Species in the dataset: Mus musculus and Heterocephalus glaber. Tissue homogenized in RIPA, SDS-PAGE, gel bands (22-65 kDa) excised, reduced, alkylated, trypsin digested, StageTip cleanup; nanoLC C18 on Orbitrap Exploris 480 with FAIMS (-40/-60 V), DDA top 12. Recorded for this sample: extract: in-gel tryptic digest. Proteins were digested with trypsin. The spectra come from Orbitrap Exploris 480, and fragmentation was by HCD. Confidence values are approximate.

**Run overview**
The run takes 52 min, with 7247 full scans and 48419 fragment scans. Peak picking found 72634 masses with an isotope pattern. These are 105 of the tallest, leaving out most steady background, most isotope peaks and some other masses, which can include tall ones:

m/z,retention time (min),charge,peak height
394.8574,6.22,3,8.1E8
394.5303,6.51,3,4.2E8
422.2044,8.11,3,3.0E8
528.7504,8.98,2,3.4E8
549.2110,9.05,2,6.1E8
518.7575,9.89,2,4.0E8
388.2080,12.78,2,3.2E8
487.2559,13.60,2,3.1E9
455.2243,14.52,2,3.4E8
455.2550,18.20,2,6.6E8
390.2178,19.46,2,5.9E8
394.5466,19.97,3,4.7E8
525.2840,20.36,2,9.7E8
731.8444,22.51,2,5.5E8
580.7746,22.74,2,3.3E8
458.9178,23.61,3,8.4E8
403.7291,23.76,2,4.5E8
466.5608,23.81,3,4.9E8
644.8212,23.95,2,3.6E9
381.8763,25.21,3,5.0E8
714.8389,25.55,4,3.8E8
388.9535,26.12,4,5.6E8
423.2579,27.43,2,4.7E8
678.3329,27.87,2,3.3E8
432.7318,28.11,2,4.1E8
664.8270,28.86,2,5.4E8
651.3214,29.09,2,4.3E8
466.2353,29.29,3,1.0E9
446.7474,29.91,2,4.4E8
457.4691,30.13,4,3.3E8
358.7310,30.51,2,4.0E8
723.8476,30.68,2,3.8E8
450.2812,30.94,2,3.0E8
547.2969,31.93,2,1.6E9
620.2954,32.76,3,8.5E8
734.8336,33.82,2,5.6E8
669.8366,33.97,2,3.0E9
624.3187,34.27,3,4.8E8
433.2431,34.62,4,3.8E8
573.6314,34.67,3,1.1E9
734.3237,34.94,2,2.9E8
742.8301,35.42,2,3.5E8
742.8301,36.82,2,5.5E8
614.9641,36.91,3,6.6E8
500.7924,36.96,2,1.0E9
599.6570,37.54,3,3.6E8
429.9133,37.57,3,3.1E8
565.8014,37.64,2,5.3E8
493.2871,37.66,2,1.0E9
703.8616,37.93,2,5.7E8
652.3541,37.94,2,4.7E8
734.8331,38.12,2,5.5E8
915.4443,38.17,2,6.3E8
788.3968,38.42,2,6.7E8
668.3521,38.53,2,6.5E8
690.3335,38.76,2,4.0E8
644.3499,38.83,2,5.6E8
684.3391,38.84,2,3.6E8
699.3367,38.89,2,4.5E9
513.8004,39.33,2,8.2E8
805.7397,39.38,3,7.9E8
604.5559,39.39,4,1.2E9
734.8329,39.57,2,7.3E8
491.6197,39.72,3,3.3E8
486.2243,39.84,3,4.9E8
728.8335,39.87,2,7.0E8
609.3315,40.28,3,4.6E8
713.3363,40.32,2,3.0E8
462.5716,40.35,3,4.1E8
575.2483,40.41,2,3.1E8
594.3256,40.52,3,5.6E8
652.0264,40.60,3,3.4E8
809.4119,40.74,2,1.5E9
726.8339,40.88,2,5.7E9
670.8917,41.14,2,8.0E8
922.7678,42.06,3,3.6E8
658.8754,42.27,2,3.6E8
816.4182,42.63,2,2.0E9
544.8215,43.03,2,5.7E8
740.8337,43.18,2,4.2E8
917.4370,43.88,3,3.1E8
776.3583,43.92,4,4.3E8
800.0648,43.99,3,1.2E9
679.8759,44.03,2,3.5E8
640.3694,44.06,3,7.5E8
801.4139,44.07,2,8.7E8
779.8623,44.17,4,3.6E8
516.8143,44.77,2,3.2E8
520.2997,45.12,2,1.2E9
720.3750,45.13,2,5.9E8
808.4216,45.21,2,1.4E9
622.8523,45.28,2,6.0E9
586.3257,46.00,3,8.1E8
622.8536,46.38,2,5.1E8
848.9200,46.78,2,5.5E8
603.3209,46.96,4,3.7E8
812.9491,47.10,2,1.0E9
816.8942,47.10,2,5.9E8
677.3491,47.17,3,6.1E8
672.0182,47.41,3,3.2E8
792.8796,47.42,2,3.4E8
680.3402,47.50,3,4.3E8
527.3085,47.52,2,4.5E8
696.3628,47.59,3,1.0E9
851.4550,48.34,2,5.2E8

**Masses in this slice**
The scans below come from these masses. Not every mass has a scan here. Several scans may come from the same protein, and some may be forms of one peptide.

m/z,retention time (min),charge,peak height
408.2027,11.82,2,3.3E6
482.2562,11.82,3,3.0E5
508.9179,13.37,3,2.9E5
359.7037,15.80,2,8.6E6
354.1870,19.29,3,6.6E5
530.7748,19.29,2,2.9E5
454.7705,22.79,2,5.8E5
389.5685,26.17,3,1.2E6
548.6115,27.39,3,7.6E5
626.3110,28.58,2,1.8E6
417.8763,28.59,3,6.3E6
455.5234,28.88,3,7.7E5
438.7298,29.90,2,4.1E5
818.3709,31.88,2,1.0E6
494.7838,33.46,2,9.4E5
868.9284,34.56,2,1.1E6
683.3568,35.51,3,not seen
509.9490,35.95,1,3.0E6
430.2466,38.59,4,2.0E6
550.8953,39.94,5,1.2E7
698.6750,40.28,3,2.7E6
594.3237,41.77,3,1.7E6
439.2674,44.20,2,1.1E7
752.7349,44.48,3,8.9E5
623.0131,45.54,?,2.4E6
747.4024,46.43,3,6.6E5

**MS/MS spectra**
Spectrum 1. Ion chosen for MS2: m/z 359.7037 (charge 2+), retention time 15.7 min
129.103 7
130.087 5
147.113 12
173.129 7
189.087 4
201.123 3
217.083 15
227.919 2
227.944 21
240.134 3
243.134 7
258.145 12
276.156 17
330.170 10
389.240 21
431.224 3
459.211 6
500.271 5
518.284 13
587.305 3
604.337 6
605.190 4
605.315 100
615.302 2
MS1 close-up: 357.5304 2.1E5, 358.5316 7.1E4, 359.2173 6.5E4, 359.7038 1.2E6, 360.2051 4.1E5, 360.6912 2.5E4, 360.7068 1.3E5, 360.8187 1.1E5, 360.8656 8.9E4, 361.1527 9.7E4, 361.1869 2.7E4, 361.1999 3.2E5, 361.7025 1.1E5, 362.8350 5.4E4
Marked peaks: y3 +GLS = 276.16; y5 +LE = 518.28; y6 +S = 605.32; b2 +LS = 201.12; b5 +LEG = 500.27; y3-H2O = 258.15; y6-H2O = 587.31; a2 = 173.13; internal LE = 243.13
Best candidate: LSLEGLS
Chance of being right: 45%
Close rivals: LSIEGIS [45%]
From: Mis18-binding protein 1 (Mis18bp1, Q80WQ8, Mus musculus) (or a close relative)

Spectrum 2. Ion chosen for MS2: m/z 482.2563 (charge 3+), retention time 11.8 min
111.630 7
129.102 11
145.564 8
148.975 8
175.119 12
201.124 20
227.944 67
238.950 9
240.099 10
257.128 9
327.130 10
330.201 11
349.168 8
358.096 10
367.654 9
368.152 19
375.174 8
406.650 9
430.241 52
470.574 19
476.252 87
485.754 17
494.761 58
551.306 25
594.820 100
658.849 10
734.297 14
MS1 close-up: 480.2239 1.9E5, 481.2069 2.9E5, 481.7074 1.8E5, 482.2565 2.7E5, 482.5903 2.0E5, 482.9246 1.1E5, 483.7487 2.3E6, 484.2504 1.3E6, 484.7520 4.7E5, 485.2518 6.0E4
Marked peaks: y1 +R = 175.12; y5 2+ = 330.20; y7 2+ +AE = 430.24; y8 2+ +E = 494.76; y9 2+ +L = 551.31; y10 2+ +S = 594.82; y11 2+ +Q = 658.85; y8-H2O 2+ = 485.75; b2-NH3 = 240.10; b3-NH3 = 327.13; p-H2O 3+ = 476.25; internal SL = 201.12
Best candidate: QQSLEAEEAKRR
Chance of being right: 99%
From: Drebrin (Dbn1, Q9QXS6, Mus musculus)

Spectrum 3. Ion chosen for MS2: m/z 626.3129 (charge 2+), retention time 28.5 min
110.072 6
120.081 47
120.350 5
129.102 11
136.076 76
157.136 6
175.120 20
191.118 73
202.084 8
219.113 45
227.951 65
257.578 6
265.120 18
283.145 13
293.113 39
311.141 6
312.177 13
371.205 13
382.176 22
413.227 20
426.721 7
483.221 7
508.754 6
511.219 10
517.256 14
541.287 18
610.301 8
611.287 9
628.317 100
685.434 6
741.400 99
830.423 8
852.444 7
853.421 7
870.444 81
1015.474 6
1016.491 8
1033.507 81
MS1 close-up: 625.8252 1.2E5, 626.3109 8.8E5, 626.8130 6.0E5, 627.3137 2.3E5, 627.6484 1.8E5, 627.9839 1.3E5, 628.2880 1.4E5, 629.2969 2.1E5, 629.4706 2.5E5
Marked peaks: y1 +R = 175.12; y2 +H = 312.18; y3 +T = 413.23; y4 +Q = 541.29; y5 +S = 628.32; y6 +L = 741.40; y6 2+ = 371.21; y7 +E = 870.44; y8 +Y = 1033.51; y8 2+ = 517.26; b2 +AF = 219.11; b3 +Y = 382.18; b4 +E = 511.22; y5-H2O = 610.30; y5-NH3 = 611.29; y7-NH3 = 853.42; y7-H2O 2+ = 426.72; y8-NH3 = 1016.49; a2 = 191.12; a4 = 483.22; internal YE-CO = 265.12; internal FY-CO = 283.15; internal YE = 293.11; internal FY = 311.14; imm(H) = 110.07; imm(F) = 120.08; imm(Y) = 136.08
Best candidate: AFYELSQTHR
Chance of being right: 99%
From: PRKCA-binding protein (Pick1, Q62083, Mus musculus)

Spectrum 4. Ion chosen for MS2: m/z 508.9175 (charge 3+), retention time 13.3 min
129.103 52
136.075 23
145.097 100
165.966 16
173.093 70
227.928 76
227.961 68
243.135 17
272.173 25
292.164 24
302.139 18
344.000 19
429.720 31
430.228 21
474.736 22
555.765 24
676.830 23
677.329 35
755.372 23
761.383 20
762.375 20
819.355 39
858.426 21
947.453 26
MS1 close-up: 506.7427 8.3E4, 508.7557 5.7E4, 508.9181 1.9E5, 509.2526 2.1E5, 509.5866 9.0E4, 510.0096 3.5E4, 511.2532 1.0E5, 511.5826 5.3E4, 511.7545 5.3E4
Marked peaks: y7 = 819.36; y8 +K = 947.45; y9 2+ +Y = 555.77; y11 2+ +EL = 676.83; b2 +TA = 173.09; b3 +E = 302.14; y1-H2O = 129.10; y7-CH4SO = 755.37; a2 = 145.10; imm(Y) = 136.08; y11 2+ 13C = 677.33
Best candidate: TAELYKGM(ox)TEHTK
Chance of being right: 90%
From: PRKCA-binding protein (Pick1, Q62083, Mus musculus)

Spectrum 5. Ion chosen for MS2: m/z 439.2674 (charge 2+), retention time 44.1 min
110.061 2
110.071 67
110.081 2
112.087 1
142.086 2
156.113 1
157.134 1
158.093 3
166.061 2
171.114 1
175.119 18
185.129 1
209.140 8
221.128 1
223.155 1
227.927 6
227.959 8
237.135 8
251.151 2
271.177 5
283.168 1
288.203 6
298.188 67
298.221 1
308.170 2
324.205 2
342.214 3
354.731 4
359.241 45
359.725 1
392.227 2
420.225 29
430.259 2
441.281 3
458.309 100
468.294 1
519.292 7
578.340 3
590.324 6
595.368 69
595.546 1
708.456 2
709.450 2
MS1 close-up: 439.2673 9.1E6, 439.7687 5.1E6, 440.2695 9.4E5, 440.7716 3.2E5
Marked peaks: y1 +R = 175.12; y2 +L = 288.20; y3 +A = 359.24; y4 +V = 458.31; b4 = 420.23; b5 +V = 519.29; y1-NH3 = 158.09; y2-NH3 = 271.18; y3-NH3 = 342.21; y4-NH3 = 441.28; a4 = 392.23; p-H2O 2+ = 430.26; internal AL-CO = 157.13; internal VA = 171.11; internal AL = 185.13; imm(R-NH3) = 112.09
Best candidate: AYGKVALR
Chance of being right: 70%
Close rivals: KYQAVLR [25%]
From: Beta-galactosidase (Glb1, A0AAX6PSU8, Heterocephalus glaber), if the peptide is right

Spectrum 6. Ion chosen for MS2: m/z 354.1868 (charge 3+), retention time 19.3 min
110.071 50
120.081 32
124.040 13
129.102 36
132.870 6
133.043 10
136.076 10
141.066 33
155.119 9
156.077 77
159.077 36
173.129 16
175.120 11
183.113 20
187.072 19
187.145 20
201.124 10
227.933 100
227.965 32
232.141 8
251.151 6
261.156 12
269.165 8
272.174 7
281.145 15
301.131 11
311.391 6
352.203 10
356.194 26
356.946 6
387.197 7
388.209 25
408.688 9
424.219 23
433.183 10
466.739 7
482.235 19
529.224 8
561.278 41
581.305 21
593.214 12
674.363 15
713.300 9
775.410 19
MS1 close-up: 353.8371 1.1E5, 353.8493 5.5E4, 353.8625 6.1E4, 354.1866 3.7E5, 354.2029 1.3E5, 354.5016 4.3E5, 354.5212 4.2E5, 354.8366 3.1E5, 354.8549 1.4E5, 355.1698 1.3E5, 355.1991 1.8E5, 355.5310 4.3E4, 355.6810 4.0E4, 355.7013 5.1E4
Marked peaks: y2 +NK = 261.16; y3 +Y = 424.22; y4 +H = 561.28; y4 2+ = 281.15; y5 +I = 674.36; y6 +T = 775.41; y6 2+ = 388.21; b2 +GE = 187.07; y1-H2O = 129.10; a2 = 159.08; imm(H) = 110.07; imm(Y) = 136.08
Best candidate: GEVTIHYNK
Chance of being right: 99%
From: PRKCA-binding protein (Pick1, Q62083, Mus musculus)

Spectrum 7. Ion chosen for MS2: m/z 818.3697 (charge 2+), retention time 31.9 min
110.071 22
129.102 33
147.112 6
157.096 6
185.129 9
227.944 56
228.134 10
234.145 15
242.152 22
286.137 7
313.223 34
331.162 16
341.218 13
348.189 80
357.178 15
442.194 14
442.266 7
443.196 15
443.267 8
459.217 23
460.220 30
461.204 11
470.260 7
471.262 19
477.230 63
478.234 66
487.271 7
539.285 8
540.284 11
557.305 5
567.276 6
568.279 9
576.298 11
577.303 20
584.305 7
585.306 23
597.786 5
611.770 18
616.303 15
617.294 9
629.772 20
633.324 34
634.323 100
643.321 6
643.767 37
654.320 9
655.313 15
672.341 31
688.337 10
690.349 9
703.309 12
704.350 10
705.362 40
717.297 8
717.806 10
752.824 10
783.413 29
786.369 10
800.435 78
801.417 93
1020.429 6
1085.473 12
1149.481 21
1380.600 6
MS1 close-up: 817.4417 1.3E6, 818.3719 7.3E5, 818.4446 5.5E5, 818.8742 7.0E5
Marked peaks: y4 = 487.27; y5 +E = 616.30; b8 = 1020.43; b9 +E = 1149.48; b10 2+ +H = 643.77; b11 2+ +F = 717.30; b12 2+ +A = 752.82; y2-H2O = 185.13; b9-CH4SO = 1085.47; p-CH4SO 2+ = 786.37; imm(H) = 110.07
Best candidate: KQEEQM(ox)ETEHFAL
Chance of being right: 90%
From: PC4 and SFRS1-interacting protein (Psip1, A0AAX6QSH1, Heterocephalus glaber)

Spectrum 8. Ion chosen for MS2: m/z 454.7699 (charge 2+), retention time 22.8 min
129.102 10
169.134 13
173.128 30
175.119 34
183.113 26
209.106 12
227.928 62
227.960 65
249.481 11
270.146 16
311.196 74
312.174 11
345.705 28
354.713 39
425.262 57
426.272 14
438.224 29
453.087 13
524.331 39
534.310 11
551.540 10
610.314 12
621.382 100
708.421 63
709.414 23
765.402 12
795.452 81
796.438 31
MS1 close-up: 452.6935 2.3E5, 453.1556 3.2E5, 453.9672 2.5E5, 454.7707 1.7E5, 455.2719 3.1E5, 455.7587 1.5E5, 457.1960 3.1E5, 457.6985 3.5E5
Marked peaks: y1 +R = 175.12; y2 +H = 312.17; y3 +L = 425.26; y4 +V = 524.33; y5 +P = 621.38; y5 2+ = 311.20; y6 +S = 708.42; y6 2+ = 354.71; y7 +S = 795.45; y6-H2O 2+ = 345.71; b2-H2O = 183.11; b3-H2O = 270.15; a2 = 173.13
Best candidate: LSSPVLHR
Chance of being right: 99%
From: Drebrin (Dbn1, Q9QXS6, Mus musculus)

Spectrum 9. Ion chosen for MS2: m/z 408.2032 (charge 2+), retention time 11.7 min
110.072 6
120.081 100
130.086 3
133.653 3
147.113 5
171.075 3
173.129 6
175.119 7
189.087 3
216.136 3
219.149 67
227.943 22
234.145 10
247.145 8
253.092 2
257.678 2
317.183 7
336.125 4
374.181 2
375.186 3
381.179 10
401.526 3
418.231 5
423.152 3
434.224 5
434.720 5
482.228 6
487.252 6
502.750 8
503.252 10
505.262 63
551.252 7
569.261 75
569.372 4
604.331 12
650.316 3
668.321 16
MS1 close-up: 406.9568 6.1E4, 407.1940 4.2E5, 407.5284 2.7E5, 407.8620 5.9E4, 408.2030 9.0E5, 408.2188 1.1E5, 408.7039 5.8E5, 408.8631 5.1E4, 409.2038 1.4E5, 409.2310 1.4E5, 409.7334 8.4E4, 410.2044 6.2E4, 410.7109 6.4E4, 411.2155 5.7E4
Marked peaks: y1 +K = 147.11; y2 +S = 234.15; y3 +M(ox) = 381.18; y4 +T = 482.23; y5 +S = 569.26; b2 +FV = 247.15; y1-NH3 = 130.09; y2-H2O = 216.14; y3-CH4SO = 317.18; y4-CH4SO = 418.23; y5-CH4SO = 505.26; y5-H2O = 551.25; y6-CH4SO = 604.33; y6-H2O = 650.32; a2 = 219.15; internal ST = 189.09; internal STM(ox) = 336.13; internal STM(ox)S = 423.15; imm(F) = 120.08
Best candidate: FVSTM(ox)SK
Chance of being right: 99%
From: PRKCA-binding protein (Pick1, Q62083, Mus musculus)

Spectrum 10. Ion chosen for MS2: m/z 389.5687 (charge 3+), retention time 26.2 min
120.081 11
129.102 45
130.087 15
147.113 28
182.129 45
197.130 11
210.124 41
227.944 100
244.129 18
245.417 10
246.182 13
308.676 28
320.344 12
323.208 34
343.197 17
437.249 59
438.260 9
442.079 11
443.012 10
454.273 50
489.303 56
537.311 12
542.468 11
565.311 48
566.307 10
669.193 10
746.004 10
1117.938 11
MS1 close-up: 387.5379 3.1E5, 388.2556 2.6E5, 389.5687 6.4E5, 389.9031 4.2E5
Marked peaks: -
Best candidate: unknown

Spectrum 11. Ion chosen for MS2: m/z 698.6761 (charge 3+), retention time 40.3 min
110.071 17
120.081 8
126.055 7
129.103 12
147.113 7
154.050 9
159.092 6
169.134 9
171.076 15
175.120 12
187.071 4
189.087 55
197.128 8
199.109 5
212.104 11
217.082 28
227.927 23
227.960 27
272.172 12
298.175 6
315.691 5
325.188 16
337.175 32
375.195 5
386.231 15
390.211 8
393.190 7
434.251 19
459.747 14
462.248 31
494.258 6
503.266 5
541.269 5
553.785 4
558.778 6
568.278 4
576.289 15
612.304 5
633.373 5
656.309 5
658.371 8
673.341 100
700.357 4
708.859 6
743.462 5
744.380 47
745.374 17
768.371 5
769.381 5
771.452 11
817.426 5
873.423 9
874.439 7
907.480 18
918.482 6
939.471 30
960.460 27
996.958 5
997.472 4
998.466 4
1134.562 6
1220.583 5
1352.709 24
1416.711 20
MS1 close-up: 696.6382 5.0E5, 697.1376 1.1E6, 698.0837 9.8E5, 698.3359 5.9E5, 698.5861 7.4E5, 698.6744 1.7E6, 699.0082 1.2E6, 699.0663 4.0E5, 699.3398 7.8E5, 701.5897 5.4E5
Marked peaks: y1 +R = 175.12; y3 +NT = 390.21; y4 +W = 576.29; y5 +P = 673.34; y5 2+ = 337.18; y6 +A = 744.38; y7 +E = 873.42; y8 +S = 960.46; y10 +LM(ox) = 1220.58; y12 +PV = 1416.71; y12 2+ = 708.86; y16 2+ = 939.47; b2 +SE = 217.08; b5 +PNL = 541.27; b8 +HPV = 874.44; b10 +LM(ox) = 1134.56; y5-NH3 = 656.31; y13-H2O 2+ = 768.37; b10-H2O 2+ = 558.78; a2 = 189.09; internal PV-CO = 169.13; internal PV = 197.13; internal PN = 212.10; internal PNL = 325.19; internal PNLH = 462.25; internal PNLHPV = 658.37; imm(H) = 110.07; imm(W) = 159.09
Best candidate: SEPNLHPVLM(ox)SEAPWNTR
Chance of being right: 99%
From: Actin-like protein 6B (Actl6b, Q99MR0, Mus musculus)

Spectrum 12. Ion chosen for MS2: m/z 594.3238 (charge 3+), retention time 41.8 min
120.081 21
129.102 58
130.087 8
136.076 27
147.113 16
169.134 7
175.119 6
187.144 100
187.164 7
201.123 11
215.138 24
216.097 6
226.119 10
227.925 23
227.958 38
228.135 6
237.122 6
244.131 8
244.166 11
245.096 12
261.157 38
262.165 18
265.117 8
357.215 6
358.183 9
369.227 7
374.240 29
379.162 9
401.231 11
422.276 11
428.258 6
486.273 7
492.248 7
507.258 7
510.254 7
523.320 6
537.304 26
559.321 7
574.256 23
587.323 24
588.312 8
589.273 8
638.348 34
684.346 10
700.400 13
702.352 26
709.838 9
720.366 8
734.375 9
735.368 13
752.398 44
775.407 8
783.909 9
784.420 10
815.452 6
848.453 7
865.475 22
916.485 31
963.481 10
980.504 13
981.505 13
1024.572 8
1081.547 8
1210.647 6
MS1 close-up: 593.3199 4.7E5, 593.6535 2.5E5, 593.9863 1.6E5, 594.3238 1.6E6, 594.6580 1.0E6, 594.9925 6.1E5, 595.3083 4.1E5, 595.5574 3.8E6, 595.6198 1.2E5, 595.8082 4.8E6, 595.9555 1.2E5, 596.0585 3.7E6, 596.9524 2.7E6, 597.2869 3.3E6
Marked peaks: y1 +K = 147.11; y2 +N = 261.16; y3 +L = 374.24; y4 +Y = 537.30; y5 +T = 638.35; y6 +N = 752.40; y7 +L = 865.48; y8 +D = 980.50; y9 +T = 1081.55; y13 2+ = 783.91; b2 +TI = 215.14; b5 +KPM(ox) = 587.32; b6 +L = 700.40; b7 2+ +T = 401.23; b8 +D = 916.49; y1-H2O = 129.10; y1-NH3 = 130.09; y2-NH3 = 244.13; y3-NH3 = 357.22; y6-H2O = 734.38; y6-NH3 = 735.37; y7-NH3 = 848.45; y8-NH3 = 963.48; y13-NH3 2+ = 775.41; b4-H2O = 422.28; b5-CH4SO = 523.32; b7-NH3 = 784.42; a2 = 187.14; p-H2O 3+ = 588.31; internal NT = 216.10; internal LN = 228.14; internal TY-CO = 237.12; internal PM(ox) = 245.10; internal TY = 265.12; internal NTY = 379.16; internal IKPM(ox) = 486.27; internal LNTY = 492.25; internal PM(ox)LTD = 574.26; imm(Y) = 136.08; y8 13C = 981.51
Best candidate: TIKPM(ox)LTDLNTYLNK
Chance of being right: 99%
From: PRKCA-binding protein (Pick1, Q62083, Mus musculus)

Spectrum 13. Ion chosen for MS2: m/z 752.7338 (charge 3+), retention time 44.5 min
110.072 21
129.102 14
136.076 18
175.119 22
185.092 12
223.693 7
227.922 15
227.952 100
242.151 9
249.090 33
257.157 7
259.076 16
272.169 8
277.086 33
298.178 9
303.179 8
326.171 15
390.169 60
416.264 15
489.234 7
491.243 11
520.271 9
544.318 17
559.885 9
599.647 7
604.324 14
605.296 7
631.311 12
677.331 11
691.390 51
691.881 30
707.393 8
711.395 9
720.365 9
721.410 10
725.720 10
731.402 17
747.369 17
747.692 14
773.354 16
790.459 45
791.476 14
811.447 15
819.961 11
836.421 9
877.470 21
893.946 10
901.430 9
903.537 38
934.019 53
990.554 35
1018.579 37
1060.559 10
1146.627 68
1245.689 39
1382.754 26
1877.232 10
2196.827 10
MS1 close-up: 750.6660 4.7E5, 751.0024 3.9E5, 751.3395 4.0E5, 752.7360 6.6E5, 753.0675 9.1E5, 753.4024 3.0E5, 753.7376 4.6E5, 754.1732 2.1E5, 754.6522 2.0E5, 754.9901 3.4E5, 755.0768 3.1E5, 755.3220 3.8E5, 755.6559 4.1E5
Marked peaks: y1 +R = 175.12; y2 +Q = 303.18; y3 +L = 416.26; y4 +Q = 544.32; y5 +F = 691.39; y6 +V = 790.46; y7 +I = 903.54; y8 +D = 1018.58; y9 +Q = 1146.63; y10 +V = 1245.69; y11 +H = 1382.75; y11 2+ = 691.88; y13 2+ +QK = 819.96; y14 2+ +D = 877.47; y15 2+ +L = 934.02; y16 2+ +L = 990.55; b2 +M(ox)E = 277.09; b3 +L = 390.17; b11 2+ = 677.33; y13-NH3 2+ = 811.45; b2-H2O = 259.08; b3-CH4SO = 326.17; a2 = 249.09; p-CH4SO 3+ = 731.40; internal QL = 242.15; imm(H) = 110.07
Best candidate: M(ox)ELLDQKHVQDIVFQLQR
Chance of being right: 99%
From: PRKCA-binding protein (Pick1, Q62083, Mus musculus)

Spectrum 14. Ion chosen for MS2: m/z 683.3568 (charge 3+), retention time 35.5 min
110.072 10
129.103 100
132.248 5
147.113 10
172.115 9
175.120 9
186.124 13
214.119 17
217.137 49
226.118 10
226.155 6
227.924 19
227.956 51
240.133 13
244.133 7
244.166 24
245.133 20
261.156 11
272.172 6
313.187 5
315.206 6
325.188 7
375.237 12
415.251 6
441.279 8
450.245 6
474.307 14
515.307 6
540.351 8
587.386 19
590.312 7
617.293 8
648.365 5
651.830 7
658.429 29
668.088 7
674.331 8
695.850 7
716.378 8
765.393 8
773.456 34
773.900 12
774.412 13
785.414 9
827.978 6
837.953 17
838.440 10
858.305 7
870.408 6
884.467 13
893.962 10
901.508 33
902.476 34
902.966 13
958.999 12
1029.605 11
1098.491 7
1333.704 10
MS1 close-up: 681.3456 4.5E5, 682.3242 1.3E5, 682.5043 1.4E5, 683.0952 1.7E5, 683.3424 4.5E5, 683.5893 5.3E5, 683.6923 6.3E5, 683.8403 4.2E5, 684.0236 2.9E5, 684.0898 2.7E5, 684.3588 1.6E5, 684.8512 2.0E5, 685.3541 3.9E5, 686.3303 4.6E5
Marked peaks: y1 +R = 175.12; y3 +SL = 375.24; y4 +V = 474.31; y5 +L = 587.39; y6 +A = 658.43; y13 2+ = 773.90; y14 2+ +K = 837.95; y15 2+ +E = 902.48; y16 2+ +L = 959.00; b2 +ML = 245.13; b5 +EKD = 617.29; b6 +V = 716.38; y13-NH3 2+ = 765.39; y15-NH3 2+ = 893.96; a2 = 217.14
Best candidate: MLEKDVC(cam)EKQEALVSLR
Chance of being right: 99%
From: Protein RUFY3 isoform 3 (RUFY3, A0A0P6J492, Heterocephalus glaber)

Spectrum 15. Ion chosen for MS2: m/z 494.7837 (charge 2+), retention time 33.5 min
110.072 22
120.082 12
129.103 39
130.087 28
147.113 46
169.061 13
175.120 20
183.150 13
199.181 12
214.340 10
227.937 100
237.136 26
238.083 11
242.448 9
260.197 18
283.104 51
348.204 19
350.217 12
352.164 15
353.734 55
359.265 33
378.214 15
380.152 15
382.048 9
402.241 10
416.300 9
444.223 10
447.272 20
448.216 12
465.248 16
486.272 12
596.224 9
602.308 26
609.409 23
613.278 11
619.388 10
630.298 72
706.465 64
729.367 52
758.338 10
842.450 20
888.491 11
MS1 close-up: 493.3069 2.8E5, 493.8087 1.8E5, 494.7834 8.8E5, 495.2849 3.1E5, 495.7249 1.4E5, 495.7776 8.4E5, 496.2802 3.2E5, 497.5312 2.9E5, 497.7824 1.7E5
Marked peaks: y1 +K = 147.11; y2 +L = 260.20; y3 +V = 359.27; y5 +IH = 609.41; y6 +P = 706.47; y6 2+ = 353.73; b2 +(pyro)-QG = 169.06; b3 +N = 283.10; b4 +P = 380.15; b6 +IH = 630.30; b7 +V = 729.37; b8 +L = 842.45; y1-H2O = 129.10; y1-NH3 = 130.09; y7-NH3 2+ = 402.24; b6-NH3 = 613.28; a4 = 352.16; a6 = 602.31; p-NH3 2+ = 486.27; internal HV = 237.14; internal PIH = 348.20; internal IHV = 350.22; internal PIHV = 447.27; imm(H) = 110.07
Best candidate: (pyro)-QGNPIHVLK
Chance of being right: 99%
From: Angio-associated migratory cell protein (Aamp, J3QN89, Mus musculus)

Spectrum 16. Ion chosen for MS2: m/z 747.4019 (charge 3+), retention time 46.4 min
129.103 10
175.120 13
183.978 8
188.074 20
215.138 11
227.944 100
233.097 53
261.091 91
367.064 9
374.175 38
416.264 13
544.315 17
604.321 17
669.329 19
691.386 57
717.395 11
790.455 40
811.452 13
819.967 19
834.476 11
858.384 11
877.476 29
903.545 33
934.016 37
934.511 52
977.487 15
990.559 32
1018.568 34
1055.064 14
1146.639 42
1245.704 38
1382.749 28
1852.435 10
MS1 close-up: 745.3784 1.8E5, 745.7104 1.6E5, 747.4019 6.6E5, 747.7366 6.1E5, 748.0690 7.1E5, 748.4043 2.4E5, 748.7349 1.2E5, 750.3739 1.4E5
Compared with scan 13, the neutral mass is about 16.00 Da lighter. Shared peaks include that scan's y8, y9, y10, y11, y13 2+, y14 2+, y15 2+ and y16 2+. Moved by the same mass, divided by the ion's charge: scan 13's b2 to 261.09, b3 to 374.18, b11 2+ to 669.33.
Marked peaks: y1 +R = 175.12; y3 +LQ = 416.26; y4 +Q = 544.32; y5 +F = 691.39; y6 +V = 790.46; y7 +I = 903.55; y8 +D = 1018.57; y9 +Q = 1146.64; y10 +V = 1245.70; y11 +H = 1382.75; y13 2+ +QK = 819.97; y14 2+ +D = 877.48; y15 2+ +L = 934.02; y16 2+ +L = 990.56; y17 2+ +E = 1055.06; b2 +ME = 261.09; b3 +L = 374.18; b11 2+ = 669.33; y13-NH3 2+ = 811.45; b8-H2O = 977.49; a2 = 233.10; y15 2+ 13C = 934.51
Best candidate: MELLDQKHVQDIVFQLQR
Chance of being right: 99%
From: PRKCA-binding protein (Pick1, Q62083, Mus musculus)

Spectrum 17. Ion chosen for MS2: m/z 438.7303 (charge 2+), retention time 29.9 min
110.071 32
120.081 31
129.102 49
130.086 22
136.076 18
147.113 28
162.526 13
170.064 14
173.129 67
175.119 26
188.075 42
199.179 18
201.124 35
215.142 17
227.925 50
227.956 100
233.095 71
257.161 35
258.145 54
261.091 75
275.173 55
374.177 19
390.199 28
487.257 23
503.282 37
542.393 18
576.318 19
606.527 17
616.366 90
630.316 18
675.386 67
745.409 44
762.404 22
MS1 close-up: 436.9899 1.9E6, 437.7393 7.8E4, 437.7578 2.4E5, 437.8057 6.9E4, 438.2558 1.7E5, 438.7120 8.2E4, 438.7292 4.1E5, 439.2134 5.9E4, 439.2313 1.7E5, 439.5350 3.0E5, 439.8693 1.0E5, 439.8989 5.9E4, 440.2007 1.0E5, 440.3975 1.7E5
Marked peaks: y1 +K = 147.11; y2 +Q = 275.17; y3 +D = 390.20; y4 +L = 503.28; y5 +L = 616.37; y6 +E = 745.41; b2 +ME = 261.09; b3 +L = 374.18; b4 +L = 487.26; y1-H2O = 129.10; y1-NH3 = 130.09; y2-H2O = 257.16; y2-NH3 = 258.15; a2 = 233.10
Best candidate: MELLDQK
Chance of being right: 95%
From: PRKCA-binding protein (Pick1, Q62083, Mus musculus) (or a close relative)

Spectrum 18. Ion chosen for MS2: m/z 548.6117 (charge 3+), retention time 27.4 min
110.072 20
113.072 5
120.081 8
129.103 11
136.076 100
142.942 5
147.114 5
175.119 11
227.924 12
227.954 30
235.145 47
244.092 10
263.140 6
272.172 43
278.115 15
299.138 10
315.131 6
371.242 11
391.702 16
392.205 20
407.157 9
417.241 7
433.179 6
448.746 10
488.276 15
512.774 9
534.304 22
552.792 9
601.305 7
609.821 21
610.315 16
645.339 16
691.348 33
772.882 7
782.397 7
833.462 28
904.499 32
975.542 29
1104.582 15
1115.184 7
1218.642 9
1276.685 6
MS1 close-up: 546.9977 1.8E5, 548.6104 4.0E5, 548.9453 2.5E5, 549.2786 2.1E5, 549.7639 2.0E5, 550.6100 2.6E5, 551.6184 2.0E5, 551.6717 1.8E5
Marked peaks: -
Best candidate: no confident match

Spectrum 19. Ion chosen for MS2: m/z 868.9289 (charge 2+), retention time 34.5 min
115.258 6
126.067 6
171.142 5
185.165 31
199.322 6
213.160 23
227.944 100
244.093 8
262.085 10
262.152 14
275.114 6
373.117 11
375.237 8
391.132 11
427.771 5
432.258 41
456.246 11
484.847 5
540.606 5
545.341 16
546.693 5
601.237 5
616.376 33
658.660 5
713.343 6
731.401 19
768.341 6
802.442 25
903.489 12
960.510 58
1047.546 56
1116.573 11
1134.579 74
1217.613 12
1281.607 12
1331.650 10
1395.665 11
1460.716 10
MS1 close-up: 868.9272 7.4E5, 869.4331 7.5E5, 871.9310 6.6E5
Marked peaks: y2 +SR = 262.15; y3 +L = 375.24; y4 +G = 432.26; y5 +L = 545.34; y6 +A = 616.38; y7 +D = 731.40; y8 +A = 802.44; y9 +T = 903.49; y10 +G = 960.51; y11 +S = 1047.55; y12 +S = 1134.58; y13 +M(ox) = 1281.61; y14 +N = 1395.67; b2 +LV = 213.16; b4 +EN = 456.25; y12-H2O = 1116.57; y13-CH4SO = 1217.61; y14-CH4SO = 1331.65; b7-CH4SO = 713.34; a2 = 185.17; internal EN = 244.09; internal NM(ox) = 262.09
Best candidate: LVENM(ox)SSGTADALGLSR
Chance of being right: 99%
From: PRKCA-binding protein (Pick1, Q62083, Mus musculus)

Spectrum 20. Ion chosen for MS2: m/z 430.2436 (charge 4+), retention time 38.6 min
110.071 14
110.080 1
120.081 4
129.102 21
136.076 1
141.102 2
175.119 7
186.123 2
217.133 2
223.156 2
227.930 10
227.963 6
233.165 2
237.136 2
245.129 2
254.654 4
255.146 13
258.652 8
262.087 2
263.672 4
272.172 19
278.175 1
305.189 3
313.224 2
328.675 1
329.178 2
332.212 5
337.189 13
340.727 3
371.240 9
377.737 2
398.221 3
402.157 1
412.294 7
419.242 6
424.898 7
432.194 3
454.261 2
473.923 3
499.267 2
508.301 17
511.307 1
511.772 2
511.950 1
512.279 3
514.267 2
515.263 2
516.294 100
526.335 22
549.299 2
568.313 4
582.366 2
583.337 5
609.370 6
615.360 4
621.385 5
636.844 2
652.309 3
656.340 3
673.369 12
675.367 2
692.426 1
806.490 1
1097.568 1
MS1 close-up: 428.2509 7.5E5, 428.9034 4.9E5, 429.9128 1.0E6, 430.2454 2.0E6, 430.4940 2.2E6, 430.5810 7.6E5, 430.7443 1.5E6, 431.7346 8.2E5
Marked peaks: y1 +R = 175.12; y2 +P = 272.17; y3 +V = 371.24; y4 +H = 508.30; y4 2+ = 254.65; y5 +L = 621.39; y6 +A = 692.43; y8 2+ +TN = 454.26; y9 2+ +D = 511.77; y10 2+ +I = 568.31; y11 2+ +H = 636.84; y11 3+ = 424.90; y12 3+ +F = 473.92; b2 +GK = 186.12; b5 +IFH = 583.34; b10 = 1097.57; b10 2+ = 549.30; y2-NH3 = 255.15; b3-H2O 2+ = 141.10; internal IFH = 398.22; internal IFHI = 511.31; imm(H) = 110.07; imm(F) = 120.08
Best candidate: GKIFHIDTNALHVPR
Chance of being right: 99%
From: Actin-like protein 6B (Actl6b, Q99MR0, Mus musculus)
Looks chimeric with: KLAVNM(ox)VPFPR (3+, m/z 429.91): b3 = 313.22; b4 = 412.29; y3 = 419.24; y4 = 516.29; b5 = 526.34; y5 = 615.36; b6 = 673.37

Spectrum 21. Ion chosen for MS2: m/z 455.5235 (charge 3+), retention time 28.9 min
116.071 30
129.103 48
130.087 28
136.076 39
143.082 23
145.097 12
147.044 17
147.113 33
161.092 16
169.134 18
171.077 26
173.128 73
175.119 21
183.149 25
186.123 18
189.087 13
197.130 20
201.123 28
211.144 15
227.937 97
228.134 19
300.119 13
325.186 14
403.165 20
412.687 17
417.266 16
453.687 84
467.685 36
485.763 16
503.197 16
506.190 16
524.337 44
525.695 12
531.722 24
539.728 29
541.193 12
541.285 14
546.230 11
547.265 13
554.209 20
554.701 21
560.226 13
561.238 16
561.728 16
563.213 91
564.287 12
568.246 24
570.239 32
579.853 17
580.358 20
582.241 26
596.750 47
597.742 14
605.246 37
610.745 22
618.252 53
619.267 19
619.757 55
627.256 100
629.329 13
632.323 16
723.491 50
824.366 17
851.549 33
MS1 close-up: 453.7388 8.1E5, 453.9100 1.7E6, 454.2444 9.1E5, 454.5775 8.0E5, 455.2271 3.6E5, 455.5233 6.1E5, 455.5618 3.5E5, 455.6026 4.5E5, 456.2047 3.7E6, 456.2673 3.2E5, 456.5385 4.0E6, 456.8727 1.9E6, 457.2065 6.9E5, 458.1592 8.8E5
Marked peaks: -
Best candidate: unassigned

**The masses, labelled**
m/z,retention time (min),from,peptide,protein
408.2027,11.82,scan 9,FVSTM(ox)SK,Pick1
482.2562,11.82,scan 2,QQSLEAEEAKRR,Dbn1
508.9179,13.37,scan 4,TAELYKGM(ox)TEHTK,Pick1
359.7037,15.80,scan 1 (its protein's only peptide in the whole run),LSLEGLS (I or L uncertain),Mis18bp1 (or a close relative) (rests on one peptide)
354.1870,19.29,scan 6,GEVTIHYNK,Pick1
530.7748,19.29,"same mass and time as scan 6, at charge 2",GEVTIHYNK,Pick1
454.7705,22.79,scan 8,LSSPVLHR,Dbn1
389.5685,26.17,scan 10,unknown,-
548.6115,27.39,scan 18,unknown,-
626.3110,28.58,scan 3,AFYELSQTHR,Pick1
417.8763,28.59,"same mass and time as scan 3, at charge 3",AFYELSQTHR,Pick1
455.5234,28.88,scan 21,unknown,-
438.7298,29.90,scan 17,MELLDQK,Pick1 (or a close relative)
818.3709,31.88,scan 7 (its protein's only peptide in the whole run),KQEEQM(ox)ETEHFAL,Psip1 (rests on one peptide)
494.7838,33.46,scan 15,(pyro)-QGNPIHVLK,Aamp
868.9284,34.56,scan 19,LVENM(ox)SSGTADALGLSR,Pick1
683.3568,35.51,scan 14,MLEKDVC(cam)EKQEALVSLR,RUFY3
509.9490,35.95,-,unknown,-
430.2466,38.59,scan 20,GKIFHIDTNALHVPR,Actl6b
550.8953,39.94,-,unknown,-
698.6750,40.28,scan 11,SEPNLHPVLM(ox)SEAPWNTR,Actl6b
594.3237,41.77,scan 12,TIKPM(ox)LTDLNTYLNK,Pick1
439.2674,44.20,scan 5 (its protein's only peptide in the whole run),AYGKVALR (uncertain),"Glb1, if the peptide is right (rests on one peptide)"
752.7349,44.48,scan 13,M(ox)ELLDQKHVQDIVFQLQR,Pick1
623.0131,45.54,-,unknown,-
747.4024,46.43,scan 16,MELLDQKHVQDIVFQLQR,Pick1

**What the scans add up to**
- Scans 2 and 8: 2 peptides of Drebrin (Dbn1, Q9QXS6, Mus musculus). These scans cover residues 140-147 and 239-250 of its 706 residues.
- Scans 3, 4, 6, 9, 12, 13, 16, 17 and 19: 8 peptides of PRKCA-binding protein (Pick1, Q62083, Mus musculus). These scans cover residues 95-103, 125-141, 159-171, 176-185, 227-241 and 319-343 of its 416 residues. 1 of the peptides could also come from a close relative.
- Scans 11 and 20: 2 peptides of Actin-like protein 6B (Actl6b, Q99MR0, Mus musculus). These scans cover residues 62-76 and 110-127 of its 426 residues.